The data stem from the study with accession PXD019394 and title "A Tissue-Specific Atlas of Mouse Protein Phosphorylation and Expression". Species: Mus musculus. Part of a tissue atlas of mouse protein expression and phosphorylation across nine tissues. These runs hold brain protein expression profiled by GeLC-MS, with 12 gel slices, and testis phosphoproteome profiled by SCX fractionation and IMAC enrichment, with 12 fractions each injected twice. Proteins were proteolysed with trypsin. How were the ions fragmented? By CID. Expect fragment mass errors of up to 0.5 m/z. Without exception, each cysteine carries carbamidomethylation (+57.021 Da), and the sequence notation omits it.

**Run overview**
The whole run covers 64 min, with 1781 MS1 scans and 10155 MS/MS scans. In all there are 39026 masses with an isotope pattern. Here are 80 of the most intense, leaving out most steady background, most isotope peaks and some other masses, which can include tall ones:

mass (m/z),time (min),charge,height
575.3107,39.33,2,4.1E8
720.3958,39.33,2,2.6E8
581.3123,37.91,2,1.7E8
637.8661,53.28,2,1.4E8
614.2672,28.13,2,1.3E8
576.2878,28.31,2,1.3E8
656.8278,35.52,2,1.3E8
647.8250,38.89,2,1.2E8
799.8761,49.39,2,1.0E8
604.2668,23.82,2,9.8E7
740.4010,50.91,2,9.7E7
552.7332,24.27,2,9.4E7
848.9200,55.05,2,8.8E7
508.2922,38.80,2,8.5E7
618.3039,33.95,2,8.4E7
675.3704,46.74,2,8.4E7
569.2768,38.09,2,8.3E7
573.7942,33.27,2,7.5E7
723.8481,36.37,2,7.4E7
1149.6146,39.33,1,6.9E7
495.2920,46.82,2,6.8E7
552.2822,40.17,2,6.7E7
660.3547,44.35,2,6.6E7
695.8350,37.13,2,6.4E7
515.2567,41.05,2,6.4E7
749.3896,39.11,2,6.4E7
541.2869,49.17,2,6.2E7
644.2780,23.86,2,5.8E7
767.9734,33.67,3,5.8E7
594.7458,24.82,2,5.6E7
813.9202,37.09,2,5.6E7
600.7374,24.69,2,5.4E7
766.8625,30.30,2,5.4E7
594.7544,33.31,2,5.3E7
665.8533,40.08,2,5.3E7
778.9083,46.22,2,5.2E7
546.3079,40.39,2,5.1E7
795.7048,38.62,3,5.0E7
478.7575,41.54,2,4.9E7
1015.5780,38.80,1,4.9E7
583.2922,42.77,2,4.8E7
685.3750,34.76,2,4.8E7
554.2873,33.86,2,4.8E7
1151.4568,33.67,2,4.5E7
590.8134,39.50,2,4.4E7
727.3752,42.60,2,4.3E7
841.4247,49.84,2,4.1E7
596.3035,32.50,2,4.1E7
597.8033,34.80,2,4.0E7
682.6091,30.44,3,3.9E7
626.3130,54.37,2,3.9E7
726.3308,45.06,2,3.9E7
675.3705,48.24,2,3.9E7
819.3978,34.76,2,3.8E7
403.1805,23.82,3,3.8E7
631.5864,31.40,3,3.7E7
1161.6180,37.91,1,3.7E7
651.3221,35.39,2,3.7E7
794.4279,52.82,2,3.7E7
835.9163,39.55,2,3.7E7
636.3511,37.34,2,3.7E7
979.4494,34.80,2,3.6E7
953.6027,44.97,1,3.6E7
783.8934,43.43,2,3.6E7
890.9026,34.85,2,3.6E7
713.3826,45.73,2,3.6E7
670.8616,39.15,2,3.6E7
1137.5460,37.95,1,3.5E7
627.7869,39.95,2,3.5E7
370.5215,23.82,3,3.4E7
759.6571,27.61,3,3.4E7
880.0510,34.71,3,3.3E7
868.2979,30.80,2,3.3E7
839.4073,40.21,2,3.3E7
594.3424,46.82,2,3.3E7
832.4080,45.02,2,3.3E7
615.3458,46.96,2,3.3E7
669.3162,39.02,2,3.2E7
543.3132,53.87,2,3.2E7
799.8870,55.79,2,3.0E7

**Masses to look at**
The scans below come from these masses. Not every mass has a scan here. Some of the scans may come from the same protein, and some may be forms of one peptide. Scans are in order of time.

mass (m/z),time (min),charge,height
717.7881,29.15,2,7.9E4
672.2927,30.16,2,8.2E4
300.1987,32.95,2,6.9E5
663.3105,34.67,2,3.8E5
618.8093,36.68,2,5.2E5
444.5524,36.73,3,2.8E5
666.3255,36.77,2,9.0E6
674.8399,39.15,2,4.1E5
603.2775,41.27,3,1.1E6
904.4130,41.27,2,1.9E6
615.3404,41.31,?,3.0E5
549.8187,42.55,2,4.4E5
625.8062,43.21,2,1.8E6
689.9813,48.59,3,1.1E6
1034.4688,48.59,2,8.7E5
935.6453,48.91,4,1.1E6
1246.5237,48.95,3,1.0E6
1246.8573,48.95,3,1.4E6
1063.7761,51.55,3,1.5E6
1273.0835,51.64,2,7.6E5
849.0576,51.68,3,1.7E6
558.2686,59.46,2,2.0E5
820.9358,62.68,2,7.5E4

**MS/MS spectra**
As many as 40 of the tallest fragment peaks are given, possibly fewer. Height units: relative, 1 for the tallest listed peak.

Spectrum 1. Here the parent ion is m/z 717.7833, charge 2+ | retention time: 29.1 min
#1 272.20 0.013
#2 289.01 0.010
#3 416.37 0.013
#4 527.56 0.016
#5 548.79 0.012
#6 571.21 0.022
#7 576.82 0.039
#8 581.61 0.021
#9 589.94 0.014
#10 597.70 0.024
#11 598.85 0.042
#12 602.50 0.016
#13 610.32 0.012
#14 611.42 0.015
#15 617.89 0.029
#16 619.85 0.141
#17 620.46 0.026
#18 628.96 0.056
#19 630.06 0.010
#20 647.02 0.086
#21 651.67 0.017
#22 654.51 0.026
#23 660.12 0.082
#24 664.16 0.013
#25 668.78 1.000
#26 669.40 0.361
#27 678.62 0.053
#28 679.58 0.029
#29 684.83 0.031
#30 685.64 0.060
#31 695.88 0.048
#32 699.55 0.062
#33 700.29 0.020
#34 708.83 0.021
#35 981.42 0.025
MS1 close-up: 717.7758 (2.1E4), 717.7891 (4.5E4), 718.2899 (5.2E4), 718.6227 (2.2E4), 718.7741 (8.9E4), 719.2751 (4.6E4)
Ranking: not identified

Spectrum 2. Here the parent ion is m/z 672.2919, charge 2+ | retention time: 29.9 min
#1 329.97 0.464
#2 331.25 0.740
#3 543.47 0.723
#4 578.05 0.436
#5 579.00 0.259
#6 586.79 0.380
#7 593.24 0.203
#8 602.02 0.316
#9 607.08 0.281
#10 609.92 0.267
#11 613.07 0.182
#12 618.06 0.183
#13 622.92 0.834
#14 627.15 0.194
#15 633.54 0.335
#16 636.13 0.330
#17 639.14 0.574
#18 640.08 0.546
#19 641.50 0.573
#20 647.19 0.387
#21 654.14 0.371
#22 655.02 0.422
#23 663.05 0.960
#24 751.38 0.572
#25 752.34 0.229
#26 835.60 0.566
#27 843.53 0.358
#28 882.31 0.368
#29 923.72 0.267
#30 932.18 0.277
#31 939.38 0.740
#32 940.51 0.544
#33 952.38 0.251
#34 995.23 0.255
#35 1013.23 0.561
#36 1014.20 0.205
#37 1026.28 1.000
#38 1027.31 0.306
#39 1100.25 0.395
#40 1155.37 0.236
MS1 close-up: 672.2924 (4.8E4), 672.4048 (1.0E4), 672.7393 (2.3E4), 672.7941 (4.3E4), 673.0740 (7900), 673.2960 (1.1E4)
Ranking:
1. TSESGMDYAASPK - 99%
Peak annotations: y10 at 1026.28, prec-H2O++ at 663.05, y3 at 331.25, y9 at 939.38, y7 at 751.38, b10 at 1013.23, y9 isotope at 940.51, y11++ at 578.05, b11 at 1100.25, y8 at 882.31, y6 at 636.13, y10 isotope at 1027.31, b10-H2O at 995.23, y11 at 1155.37, y7 isotope at 752.34, b10 isotope at 1014.20, b6 at 593.24

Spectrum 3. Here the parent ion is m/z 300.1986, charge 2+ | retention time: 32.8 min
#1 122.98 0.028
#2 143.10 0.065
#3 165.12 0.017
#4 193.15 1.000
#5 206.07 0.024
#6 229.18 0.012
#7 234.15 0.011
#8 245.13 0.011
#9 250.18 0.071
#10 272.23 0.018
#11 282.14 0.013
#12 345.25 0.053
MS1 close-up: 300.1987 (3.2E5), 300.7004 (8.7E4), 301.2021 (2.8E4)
Ranking: no reliable match

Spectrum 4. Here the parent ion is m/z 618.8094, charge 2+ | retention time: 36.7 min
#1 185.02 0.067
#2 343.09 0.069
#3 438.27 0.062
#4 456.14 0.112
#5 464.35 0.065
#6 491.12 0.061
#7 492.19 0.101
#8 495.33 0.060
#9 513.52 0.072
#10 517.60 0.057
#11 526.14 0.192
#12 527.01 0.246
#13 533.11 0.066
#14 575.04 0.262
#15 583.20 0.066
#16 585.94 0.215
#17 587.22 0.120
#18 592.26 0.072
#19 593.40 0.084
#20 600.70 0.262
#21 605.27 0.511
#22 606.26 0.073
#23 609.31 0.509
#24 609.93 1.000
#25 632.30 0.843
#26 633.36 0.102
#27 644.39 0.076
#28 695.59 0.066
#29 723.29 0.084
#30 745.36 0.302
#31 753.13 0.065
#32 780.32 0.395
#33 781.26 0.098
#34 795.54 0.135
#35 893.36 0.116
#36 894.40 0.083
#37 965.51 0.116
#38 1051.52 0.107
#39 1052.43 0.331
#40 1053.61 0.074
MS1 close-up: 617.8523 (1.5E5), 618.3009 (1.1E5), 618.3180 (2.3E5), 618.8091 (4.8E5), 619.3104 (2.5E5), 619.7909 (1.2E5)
Ranking:
1. ALGTLGMTTN(+0.98)EK - 55%
2. ALGTLGMTTNEK via the M+1 peak - 35%
A deamidated peptide is hard to tell from a heavier isotope of the unmodified one.
Peak annotations, taking the likeliest candidate: prec-H2O++ at 609.93, y10 at 1052.43, b8 at 745.36, y10++ at 527.01, b5 at 456.14, y4 at 492.19, y7 at 781.26, y5 at 593.40, y8 at 894.40, b7 at 644.39, y10 isotope at 1053.61, b4 at 343.09, b2 at 185.02, y11++ at 583.20, b5-H2O at 438.27, b6-H2O at 495.33

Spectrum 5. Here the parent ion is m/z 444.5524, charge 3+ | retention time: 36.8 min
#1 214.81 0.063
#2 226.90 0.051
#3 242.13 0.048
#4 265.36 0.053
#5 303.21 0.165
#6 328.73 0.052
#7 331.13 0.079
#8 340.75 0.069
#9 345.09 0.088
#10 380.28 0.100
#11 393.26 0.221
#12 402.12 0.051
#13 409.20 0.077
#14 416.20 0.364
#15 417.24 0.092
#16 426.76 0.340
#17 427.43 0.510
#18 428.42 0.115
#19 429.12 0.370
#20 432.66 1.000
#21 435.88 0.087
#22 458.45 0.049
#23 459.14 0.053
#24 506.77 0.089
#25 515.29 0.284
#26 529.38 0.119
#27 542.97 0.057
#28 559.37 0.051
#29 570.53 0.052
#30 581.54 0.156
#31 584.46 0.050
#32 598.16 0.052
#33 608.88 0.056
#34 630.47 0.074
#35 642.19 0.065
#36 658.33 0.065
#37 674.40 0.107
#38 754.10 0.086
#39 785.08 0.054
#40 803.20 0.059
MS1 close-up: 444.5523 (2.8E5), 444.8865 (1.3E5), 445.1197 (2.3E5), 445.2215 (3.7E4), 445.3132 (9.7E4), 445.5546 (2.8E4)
Ranking:
1. EEDQATEILQR - 90%
Peak annotations: y3 at 416.20, b9++ at 515.29, b7-H2O++ at 393.26, y2 at 303.21, y4 at 529.38, b6 at 674.40, y6++ at 380.28, y3 isotope at 417.24, y5 at 658.33, b7 at 803.20, y4++ at 265.36, b6-H2O++ at 328.73

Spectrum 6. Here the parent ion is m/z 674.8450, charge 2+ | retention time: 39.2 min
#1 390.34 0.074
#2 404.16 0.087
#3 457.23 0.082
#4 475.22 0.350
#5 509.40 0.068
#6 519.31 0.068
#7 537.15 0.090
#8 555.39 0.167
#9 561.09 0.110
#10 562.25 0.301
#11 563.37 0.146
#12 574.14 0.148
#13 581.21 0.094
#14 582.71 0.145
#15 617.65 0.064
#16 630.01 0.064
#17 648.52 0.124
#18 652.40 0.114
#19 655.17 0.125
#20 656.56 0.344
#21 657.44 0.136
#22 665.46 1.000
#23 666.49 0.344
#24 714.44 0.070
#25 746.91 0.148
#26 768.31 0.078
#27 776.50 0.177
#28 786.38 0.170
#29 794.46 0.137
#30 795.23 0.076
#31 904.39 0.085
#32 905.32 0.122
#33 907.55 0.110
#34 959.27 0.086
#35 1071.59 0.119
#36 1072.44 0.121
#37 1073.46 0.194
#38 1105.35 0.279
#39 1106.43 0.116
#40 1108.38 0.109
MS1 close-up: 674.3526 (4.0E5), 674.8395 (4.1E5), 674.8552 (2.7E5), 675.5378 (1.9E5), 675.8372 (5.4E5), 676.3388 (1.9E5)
Ranking:
1. AIQELQFENEK - 99%
Peak annotations: b9 at 1073.46, b5 at 555.39, y6 at 794.46, y7 at 907.55, y3 at 390.34, y4 at 519.31

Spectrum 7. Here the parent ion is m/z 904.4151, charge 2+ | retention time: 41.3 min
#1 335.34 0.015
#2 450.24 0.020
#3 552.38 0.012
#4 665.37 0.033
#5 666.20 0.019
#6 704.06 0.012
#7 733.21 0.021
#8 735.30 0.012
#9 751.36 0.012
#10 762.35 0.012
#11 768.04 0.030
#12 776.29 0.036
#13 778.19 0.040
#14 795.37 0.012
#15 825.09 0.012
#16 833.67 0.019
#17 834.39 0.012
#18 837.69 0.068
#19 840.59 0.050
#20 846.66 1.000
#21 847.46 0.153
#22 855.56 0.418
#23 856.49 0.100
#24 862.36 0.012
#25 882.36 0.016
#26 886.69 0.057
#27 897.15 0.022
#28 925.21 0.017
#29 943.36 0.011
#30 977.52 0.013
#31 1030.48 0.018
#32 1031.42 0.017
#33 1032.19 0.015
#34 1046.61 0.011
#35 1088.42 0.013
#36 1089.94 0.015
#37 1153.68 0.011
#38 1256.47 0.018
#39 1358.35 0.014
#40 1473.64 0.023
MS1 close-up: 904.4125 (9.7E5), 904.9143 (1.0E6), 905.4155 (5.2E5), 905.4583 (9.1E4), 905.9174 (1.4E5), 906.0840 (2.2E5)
Ranking:
1. AAMYDIISS(+79.97)PTKDSTK - 90%
Peak annotations: prec-H3PO4++ at 855.56, b7 at 778.19, y7 at 776.29, b6 at 665.37, y13++ at 768.04, b13 at 1473.64

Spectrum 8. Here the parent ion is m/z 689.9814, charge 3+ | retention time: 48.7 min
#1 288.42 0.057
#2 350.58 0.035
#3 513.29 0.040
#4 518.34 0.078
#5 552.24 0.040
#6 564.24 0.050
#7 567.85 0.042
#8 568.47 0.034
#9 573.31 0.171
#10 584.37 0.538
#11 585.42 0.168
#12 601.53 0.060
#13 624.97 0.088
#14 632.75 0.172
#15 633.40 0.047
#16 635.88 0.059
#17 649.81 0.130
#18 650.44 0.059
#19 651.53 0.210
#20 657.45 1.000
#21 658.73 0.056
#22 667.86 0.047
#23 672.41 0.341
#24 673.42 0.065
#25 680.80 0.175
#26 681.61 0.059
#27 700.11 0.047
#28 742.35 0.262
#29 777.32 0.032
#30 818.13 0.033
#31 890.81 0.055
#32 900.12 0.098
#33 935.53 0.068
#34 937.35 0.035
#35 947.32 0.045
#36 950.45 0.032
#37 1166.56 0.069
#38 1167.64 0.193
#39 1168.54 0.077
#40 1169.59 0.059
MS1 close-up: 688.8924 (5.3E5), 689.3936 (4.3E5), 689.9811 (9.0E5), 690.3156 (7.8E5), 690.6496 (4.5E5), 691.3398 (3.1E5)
Ranking:
1. RLPAFSPPS(+79.97)PAS(+79.97)PDAELR - 95%
Peak annotations: prec-H3PO4+++ at 657.45, b6 at 672.41, y12-H3PO4++ at 649.81, y16++ at 900.12, y9++ at 518.34, b9-H3PO4 at 935.53, b6 isotope at 673.42, b12-H3PO4++ at 635.88, y2 at 288.42, b11-H3PO4++ at 552.24, b5-NH3 at 568.47, b15-H3PO4++ at 777.32

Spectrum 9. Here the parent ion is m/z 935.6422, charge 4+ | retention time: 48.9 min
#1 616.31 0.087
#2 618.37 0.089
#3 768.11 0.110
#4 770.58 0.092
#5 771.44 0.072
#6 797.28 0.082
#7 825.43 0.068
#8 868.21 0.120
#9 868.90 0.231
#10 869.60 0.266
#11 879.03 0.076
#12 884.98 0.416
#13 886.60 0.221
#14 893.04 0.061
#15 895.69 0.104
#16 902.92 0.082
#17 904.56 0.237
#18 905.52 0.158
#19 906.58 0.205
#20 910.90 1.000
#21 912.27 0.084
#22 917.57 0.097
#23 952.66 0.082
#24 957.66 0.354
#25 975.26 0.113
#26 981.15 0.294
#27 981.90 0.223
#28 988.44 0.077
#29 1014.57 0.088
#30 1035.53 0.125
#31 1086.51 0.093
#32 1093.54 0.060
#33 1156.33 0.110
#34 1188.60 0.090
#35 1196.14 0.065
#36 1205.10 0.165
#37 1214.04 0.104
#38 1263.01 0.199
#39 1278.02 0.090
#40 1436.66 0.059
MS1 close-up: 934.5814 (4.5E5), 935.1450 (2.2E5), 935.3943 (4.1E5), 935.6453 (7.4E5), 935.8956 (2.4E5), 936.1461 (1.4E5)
Ranking:
1. SVS(+79.97)KESVASMGADS(+79.97)GDDFASDGSSSREDLSSQLLR via the M+2 peak - 25%
2. S(+79.97)VSKESVASMGADS(+79.97)GDDFASDGSSSREDLSSQLLR via the M+2 peak - 25%
3. SVSKES(+79.97)VASMGADS(+79.97)GDDFASDGSSSREDLSSQLLR via the M+2 peak - 20%
4. SVSKESVAS(+79.97)MGADS(+79.97)GDDFASDGSSSREDLSSQLLR via the M+2 peak - 20%
The site of the modification is ambiguous.
Peak annotations, taking the likeliest candidate: prec-H3PO4++++ at 910.90, y25+++ at 884.98, y27+++ at 957.66, y28+++ at 981.15, y17++ at 904.56, y16++ at 868.90, y23++ at 1263.01, y22++ at 1205.10, y19++ at 1035.53, b8 at 868.21, y14++ or b15-H2O++ at 768.11, b34+++ at 1188.60, y5 at 616.31, b7 at 797.28, b10-H3PO4 at 988.44, y15++ at 825.43

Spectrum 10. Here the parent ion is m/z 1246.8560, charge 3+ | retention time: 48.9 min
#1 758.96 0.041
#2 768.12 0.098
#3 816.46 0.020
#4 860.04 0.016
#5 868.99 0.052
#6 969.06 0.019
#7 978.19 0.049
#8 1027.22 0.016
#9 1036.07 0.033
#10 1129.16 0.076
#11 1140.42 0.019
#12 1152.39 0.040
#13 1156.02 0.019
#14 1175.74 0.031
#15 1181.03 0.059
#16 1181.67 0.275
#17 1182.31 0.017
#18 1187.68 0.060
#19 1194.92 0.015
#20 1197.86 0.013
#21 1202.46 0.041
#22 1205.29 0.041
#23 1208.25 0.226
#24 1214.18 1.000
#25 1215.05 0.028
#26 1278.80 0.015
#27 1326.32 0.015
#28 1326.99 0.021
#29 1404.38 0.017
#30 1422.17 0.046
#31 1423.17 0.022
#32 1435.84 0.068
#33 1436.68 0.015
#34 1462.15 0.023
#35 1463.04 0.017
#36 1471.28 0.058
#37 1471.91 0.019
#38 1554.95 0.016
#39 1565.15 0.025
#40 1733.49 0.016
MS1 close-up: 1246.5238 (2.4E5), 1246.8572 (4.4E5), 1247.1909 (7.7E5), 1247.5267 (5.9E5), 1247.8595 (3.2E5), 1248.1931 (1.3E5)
Ranking: not identified

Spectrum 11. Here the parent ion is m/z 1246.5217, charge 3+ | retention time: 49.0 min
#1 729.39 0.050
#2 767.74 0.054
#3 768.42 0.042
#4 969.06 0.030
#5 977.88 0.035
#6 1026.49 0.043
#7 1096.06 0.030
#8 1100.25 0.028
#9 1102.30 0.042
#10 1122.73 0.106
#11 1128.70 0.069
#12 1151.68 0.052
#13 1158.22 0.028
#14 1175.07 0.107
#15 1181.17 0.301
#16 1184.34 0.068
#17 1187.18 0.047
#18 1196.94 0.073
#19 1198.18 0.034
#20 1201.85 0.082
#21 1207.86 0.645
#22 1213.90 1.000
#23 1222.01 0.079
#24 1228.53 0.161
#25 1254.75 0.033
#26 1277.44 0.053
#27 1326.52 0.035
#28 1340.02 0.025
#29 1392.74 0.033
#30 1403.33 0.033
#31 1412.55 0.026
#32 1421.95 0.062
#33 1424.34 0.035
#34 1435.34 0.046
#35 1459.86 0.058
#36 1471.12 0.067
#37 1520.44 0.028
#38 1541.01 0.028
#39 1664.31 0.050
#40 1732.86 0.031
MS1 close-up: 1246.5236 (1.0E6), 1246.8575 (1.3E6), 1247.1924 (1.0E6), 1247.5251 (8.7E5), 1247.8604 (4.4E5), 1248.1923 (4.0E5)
Ranking:
1. SVS(+79.97)KESVASMGADSGDDFAS(+79.97)DGSSSREDLSSQLLR - 20%
2. S(+79.97)VSKESVASMGADSGDDFAS(+79.97)DGSSSREDLSSQLLR - 20%
3. SVSKES(+79.97)VASMGADSGDDFAS(+79.97)DGSSSREDLSSQLLR - 10%
4. SVS(+79.97)KESVASMGADS(+79.97)GDDFASDGSSSREDLSSQLLR - 5%
The site of the modification is ambiguous.
Peak annotations, taking the likeliest candidate: prec-H3PO4+++ at 1213.90, b22-NH3++ or y32-H2O+++ at 1122.73, y28++ at 1471.12, y13-H2O at 1459.86, y19-H3PO4++ at 1026.49, b21++ at 1102.30, y25++ at 1326.52, b28-H3PO4++ at 1412.55

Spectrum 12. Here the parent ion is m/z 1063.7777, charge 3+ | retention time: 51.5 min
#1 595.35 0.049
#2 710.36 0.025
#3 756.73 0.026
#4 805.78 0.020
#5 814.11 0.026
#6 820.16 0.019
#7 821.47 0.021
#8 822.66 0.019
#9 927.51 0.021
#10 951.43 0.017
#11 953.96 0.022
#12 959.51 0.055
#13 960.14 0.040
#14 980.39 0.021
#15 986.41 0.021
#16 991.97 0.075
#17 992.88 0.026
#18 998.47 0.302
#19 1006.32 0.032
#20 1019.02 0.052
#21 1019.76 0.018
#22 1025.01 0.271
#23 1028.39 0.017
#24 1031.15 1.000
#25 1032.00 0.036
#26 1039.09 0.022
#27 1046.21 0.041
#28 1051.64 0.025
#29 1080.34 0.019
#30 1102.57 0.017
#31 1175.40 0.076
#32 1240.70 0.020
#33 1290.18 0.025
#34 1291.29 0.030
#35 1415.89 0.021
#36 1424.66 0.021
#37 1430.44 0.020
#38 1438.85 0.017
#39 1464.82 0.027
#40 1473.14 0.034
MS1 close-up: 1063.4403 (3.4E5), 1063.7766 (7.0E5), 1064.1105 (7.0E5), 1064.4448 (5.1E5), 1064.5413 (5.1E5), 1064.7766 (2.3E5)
Ranking:
1. TLLS(+79.97)DTETECGCDDSKTDIS(+79.97)WLKEPK via the M+1 peak - 35%
2. T(+79.97)LLSDTETECGCDDSKTDIS(+79.97)WLKEPK via the M+1 peak - 15%
3. TLLS(+79.97)DTETECGCDDS(+79.97)KTDISWLKEPK via the M+1 peak - 10%
4. TLLS(+79.97)DTETECGCDDSKT(+79.97)DISWLKEPK via the M+1 peak - 10%
The site of the modification is ambiguous.
Peak annotations, taking the likeliest candidate: prec-H3PO4+++ at 1031.15, y13++ at 814.11, y21++ at 1290.18

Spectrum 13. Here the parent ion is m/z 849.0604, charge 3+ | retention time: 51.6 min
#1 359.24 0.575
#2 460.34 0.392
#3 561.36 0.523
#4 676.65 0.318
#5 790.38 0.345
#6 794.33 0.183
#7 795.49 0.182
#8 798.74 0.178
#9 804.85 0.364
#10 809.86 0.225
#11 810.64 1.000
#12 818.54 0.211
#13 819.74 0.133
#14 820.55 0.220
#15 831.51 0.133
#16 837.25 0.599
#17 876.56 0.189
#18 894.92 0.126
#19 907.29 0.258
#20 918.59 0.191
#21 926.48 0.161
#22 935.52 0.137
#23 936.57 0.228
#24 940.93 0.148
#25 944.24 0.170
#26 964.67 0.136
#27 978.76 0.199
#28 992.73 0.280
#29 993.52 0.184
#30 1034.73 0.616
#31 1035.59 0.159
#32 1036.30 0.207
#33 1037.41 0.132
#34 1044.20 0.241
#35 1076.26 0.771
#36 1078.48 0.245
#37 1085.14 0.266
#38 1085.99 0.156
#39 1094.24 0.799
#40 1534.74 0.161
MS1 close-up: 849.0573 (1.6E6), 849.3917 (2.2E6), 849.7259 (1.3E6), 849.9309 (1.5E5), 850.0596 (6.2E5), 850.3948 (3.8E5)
Ranking:
1. KLVNPLELGNS(+79.97)SS(+79.97)QDEITTPSR - 35%
2. KLVNPLELGNSS(+79.97)S(+79.97)QDEITTPSR - 30%
3. KLVNPLELGNS(+79.97)S(+79.97)SQDEITTPSR - 25%
The site of the modification is ambiguous.
Peak annotations, taking the likeliest candidate: b19++ at 1094.24, b18-H2O++ at 1034.73, y3 at 359.24, y5 at 561.36, y4 at 460.34, b19-H2O++ at 1085.14, b10 at 1078.48, b16++ at 936.57, y8 at 918.59, y15++ at 876.56, b7 at 794.33, b17-H3PO4++ at 944.24, y16++ at 940.93, b9 at 964.67

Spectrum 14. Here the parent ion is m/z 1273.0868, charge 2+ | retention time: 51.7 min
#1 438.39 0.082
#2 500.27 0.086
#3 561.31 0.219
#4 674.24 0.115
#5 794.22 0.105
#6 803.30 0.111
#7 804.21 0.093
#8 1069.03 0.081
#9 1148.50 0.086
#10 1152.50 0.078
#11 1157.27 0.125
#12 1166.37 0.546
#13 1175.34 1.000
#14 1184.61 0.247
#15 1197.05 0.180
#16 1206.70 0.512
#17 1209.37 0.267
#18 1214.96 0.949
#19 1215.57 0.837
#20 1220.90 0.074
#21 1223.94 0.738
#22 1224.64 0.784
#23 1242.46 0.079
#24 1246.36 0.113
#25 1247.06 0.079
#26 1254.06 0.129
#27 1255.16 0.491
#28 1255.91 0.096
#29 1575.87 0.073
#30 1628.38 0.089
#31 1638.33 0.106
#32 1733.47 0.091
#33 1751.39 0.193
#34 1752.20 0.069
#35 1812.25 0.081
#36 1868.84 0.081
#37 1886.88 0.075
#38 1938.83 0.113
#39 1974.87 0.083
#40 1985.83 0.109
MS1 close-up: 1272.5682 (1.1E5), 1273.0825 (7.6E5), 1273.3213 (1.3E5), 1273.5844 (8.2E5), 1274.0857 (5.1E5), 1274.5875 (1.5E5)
Ranking:
1. KLVNPLELGNSS(+79.97)S(+79.97)QDEITTPSR - 35%
2. KLVNPLELGNS(+79.97)SS(+79.97)QDEITTPSR - 25%
3. KLVNPLELGNS(+79.97)S(+79.97)SQDEITTPSR - 25%
The site of the modification is ambiguous.
Peak annotations, taking the likeliest candidate: prec-H3PO4++ at 1223.94, y21++ at 1209.37, y5 at 561.31, y15 at 1751.39, y6 at 674.24, y7 at 803.30, y14 at 1638.33, b7 at 794.22, y15-H2O at 1733.47, b11-NH3 at 1148.50, y20++ at 1152.50, b17-H3PO4 at 1886.88, y15 isotope at 1752.20

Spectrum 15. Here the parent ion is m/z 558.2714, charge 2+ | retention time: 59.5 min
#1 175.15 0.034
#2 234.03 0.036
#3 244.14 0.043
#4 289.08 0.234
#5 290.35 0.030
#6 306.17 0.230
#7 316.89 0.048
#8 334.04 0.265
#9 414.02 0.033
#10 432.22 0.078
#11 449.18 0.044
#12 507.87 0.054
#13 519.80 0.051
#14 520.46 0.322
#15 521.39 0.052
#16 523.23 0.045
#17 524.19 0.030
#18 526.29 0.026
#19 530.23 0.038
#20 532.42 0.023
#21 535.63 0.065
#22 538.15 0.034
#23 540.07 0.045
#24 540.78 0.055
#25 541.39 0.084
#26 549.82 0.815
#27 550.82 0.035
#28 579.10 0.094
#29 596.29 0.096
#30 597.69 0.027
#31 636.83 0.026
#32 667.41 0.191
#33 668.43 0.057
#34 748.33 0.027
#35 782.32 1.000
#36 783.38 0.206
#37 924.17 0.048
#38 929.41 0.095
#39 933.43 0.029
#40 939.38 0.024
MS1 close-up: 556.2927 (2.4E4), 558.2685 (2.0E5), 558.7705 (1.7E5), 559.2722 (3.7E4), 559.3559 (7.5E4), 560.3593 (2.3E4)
Ranking:
1. WFDFPFTR - 99%
Peak annotations: y6 at 782.32, y4 at 520.46, b2 at 334.04, a2 at 306.17, y6 isotope at 783.38, y5 at 667.41, b4 at 596.29, y7 at 929.41, y5 isotope at 668.43, y4 isotope at 521.39, b3 at 449.18, y1 at 175.15

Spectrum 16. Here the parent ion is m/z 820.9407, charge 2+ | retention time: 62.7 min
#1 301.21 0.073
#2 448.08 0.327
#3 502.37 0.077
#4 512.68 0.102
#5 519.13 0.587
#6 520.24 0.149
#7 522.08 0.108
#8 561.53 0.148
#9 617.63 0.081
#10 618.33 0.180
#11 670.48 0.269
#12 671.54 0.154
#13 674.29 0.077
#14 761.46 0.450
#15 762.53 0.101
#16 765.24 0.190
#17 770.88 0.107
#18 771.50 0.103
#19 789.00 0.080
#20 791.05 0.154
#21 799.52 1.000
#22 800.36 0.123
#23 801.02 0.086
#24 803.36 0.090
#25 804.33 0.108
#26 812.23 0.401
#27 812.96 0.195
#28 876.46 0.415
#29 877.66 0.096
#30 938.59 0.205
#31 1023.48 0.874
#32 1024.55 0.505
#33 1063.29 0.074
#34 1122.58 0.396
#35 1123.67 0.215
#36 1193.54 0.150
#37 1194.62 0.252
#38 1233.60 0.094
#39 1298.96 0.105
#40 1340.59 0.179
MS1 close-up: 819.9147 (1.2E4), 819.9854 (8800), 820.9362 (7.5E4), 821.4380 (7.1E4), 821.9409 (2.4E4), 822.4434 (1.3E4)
Ranking:
1. (+43.01)-GSIFAVFDSIQSAKK - 85%
Peak annotations: y9 at 1023.48, b5 at 519.13, y9 isotope at 1024.55, y7 at 761.46, y8 at 876.46, prec-H2O++ at 812.23, y10 at 1122.58, b4 at 448.08, y10 isotope at 1123.67, b7 at 765.24, b6 at 618.33, y12 at 1340.59, y11 at 1193.54, b5 isotope at 520.24, y5 or y10++ at 561.53, y14++ at 770.88, y9++ at 512.68, y7 isotope at 762.53, y8 isotope at 877.66, b5-NH3 at 502.37, y6 at 674.29, b3 at 301.21

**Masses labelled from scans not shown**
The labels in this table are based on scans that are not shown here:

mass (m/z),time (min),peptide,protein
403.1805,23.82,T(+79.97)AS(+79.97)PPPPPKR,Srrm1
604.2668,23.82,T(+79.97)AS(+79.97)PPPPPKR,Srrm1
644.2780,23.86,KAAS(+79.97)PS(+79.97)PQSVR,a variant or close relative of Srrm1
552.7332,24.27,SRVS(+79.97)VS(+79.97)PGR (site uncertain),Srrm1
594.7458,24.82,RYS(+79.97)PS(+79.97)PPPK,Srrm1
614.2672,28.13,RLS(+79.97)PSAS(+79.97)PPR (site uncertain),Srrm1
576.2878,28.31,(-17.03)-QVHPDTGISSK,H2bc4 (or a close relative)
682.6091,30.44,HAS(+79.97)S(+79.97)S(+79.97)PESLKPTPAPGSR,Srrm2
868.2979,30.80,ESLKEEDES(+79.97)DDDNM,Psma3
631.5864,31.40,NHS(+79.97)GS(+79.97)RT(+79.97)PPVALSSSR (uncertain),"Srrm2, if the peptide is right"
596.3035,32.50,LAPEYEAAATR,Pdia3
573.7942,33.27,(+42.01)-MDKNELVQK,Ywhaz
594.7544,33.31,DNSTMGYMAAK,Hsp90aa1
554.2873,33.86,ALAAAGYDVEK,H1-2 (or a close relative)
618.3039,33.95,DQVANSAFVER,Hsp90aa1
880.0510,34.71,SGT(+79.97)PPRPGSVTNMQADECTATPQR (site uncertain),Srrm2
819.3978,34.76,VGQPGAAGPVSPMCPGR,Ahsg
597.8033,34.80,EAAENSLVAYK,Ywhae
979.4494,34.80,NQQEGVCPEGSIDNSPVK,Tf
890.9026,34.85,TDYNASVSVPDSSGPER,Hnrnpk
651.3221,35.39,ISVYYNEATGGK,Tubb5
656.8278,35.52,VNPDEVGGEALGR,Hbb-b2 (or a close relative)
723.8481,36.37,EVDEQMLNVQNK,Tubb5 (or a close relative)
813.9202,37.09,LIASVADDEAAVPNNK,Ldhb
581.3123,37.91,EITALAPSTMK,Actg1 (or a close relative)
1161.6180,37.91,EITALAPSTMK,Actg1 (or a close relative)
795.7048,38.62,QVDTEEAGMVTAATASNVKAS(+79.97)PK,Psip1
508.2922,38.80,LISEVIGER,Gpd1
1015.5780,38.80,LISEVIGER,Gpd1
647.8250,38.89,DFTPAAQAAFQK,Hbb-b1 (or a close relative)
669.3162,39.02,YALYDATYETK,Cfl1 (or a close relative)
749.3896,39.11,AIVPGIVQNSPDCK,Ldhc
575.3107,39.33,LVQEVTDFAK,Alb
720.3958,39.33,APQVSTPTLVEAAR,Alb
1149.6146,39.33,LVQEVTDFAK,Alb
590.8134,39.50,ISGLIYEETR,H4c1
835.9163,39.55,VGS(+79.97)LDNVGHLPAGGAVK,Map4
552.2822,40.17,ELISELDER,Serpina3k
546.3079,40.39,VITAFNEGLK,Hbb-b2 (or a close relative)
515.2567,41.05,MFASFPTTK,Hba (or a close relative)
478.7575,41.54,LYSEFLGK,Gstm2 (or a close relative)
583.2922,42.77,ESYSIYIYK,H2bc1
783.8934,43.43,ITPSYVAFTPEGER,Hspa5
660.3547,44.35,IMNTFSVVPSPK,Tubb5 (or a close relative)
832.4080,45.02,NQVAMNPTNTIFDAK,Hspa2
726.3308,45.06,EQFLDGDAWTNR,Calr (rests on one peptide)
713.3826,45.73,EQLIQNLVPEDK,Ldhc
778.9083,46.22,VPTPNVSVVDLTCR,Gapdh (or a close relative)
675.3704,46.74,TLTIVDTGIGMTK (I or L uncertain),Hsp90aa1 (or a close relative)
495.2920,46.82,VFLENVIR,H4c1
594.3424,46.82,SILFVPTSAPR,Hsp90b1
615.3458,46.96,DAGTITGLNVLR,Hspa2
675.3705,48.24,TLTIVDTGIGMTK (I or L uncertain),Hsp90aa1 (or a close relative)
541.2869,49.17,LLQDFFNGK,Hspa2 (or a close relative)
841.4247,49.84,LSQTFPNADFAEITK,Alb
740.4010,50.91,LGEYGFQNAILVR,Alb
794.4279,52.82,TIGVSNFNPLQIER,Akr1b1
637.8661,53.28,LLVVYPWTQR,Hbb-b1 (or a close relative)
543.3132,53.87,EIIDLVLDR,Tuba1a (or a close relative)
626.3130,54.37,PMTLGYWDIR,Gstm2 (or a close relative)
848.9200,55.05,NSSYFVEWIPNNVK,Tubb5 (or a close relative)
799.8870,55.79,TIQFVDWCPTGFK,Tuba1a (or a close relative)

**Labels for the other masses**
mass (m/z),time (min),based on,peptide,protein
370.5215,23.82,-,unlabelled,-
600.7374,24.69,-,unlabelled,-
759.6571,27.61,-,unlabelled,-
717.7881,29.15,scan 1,unlabelled,-
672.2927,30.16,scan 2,TSESGMDYAASPK,Sycp2
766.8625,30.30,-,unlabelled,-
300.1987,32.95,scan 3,unlabelled,-
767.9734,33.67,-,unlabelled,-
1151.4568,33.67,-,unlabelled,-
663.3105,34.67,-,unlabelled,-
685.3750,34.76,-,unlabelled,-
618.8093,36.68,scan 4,ALGTLGMTTN(+0.98)EK (uncertain),Ubr4
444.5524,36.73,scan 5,EEDQATEILQR,Slc2a3
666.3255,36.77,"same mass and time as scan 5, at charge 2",EEDQATEILQR,Slc2a3
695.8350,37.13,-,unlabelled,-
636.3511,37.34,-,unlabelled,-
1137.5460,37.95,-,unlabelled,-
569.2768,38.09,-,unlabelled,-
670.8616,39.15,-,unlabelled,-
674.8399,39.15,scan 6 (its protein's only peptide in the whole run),AIQELQFENEK,Sycp1 (rests on one peptide)
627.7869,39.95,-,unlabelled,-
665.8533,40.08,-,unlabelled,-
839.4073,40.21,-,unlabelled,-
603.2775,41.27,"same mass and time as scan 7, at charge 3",AAMYDIISS(+79.97)PTKDSTK,Nipbl
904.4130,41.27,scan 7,AAMYDIISS(+79.97)PTKDSTK,Nipbl
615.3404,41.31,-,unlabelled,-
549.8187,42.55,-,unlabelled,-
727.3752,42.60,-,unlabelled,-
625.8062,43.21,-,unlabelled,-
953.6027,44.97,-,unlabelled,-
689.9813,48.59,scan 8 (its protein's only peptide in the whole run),RLPAFSPPS(+79.97)PAS(+79.97)PDAELR,Utf1 (rests on one peptide)
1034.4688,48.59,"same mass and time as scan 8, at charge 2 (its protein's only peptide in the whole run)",RLPAFSPPS(+79.97)PAS(+79.97)PDAELR,Utf1 (rests on one peptide)
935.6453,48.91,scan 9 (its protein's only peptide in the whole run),SVS(+79.97)KESVASMGADS(+79.97)GDDFASDGSSSREDLSSQLLR via the M+2 peak (site uncertain),Golga1 (rests on one peptide)
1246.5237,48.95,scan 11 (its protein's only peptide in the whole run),SVS(+79.97)KESVASMGADSGDDFAS(+79.97)DGSSSREDLSSQLLR (only a guess),"Golga1, if the peptide is right (rests on one peptide)"
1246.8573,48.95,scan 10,unlabelled,-
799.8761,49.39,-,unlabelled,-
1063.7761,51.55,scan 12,TLLS(+79.97)DTETECGCDDSKTDIS(+79.97)WLKEPK via the M+1 peak (only a guess),"Sycp2, if the peptide is right"
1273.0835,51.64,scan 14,KLVNPLELGNSS(+79.97)S(+79.97)QDEITTPSR (site uncertain),Sycp2
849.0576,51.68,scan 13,KLVNPLELGNS(+79.97)SS(+79.97)QDEITTPSR (site uncertain),Sycp2
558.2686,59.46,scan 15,WFDFPFTR,Ubr4
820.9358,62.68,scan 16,(+43.01)-GSIFAVFDSIQSAKK,Ssb

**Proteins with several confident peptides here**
- Scans 2, 13 and 14: 2 peptides of Synaptonemal complex protein 2 (Sycp2, Q9CUU3). These scans cover residues 446-467 and 517-529 of its 1500 residues. Scan 12 may belong here too.
- Scans 4 and 15: 2 peptides of E3 ubiquitin-protein ligase UBR4 (Ubr4, A2AN08). These scans cover residues 2382-2389 and 4800-4811 of its 5180 residues.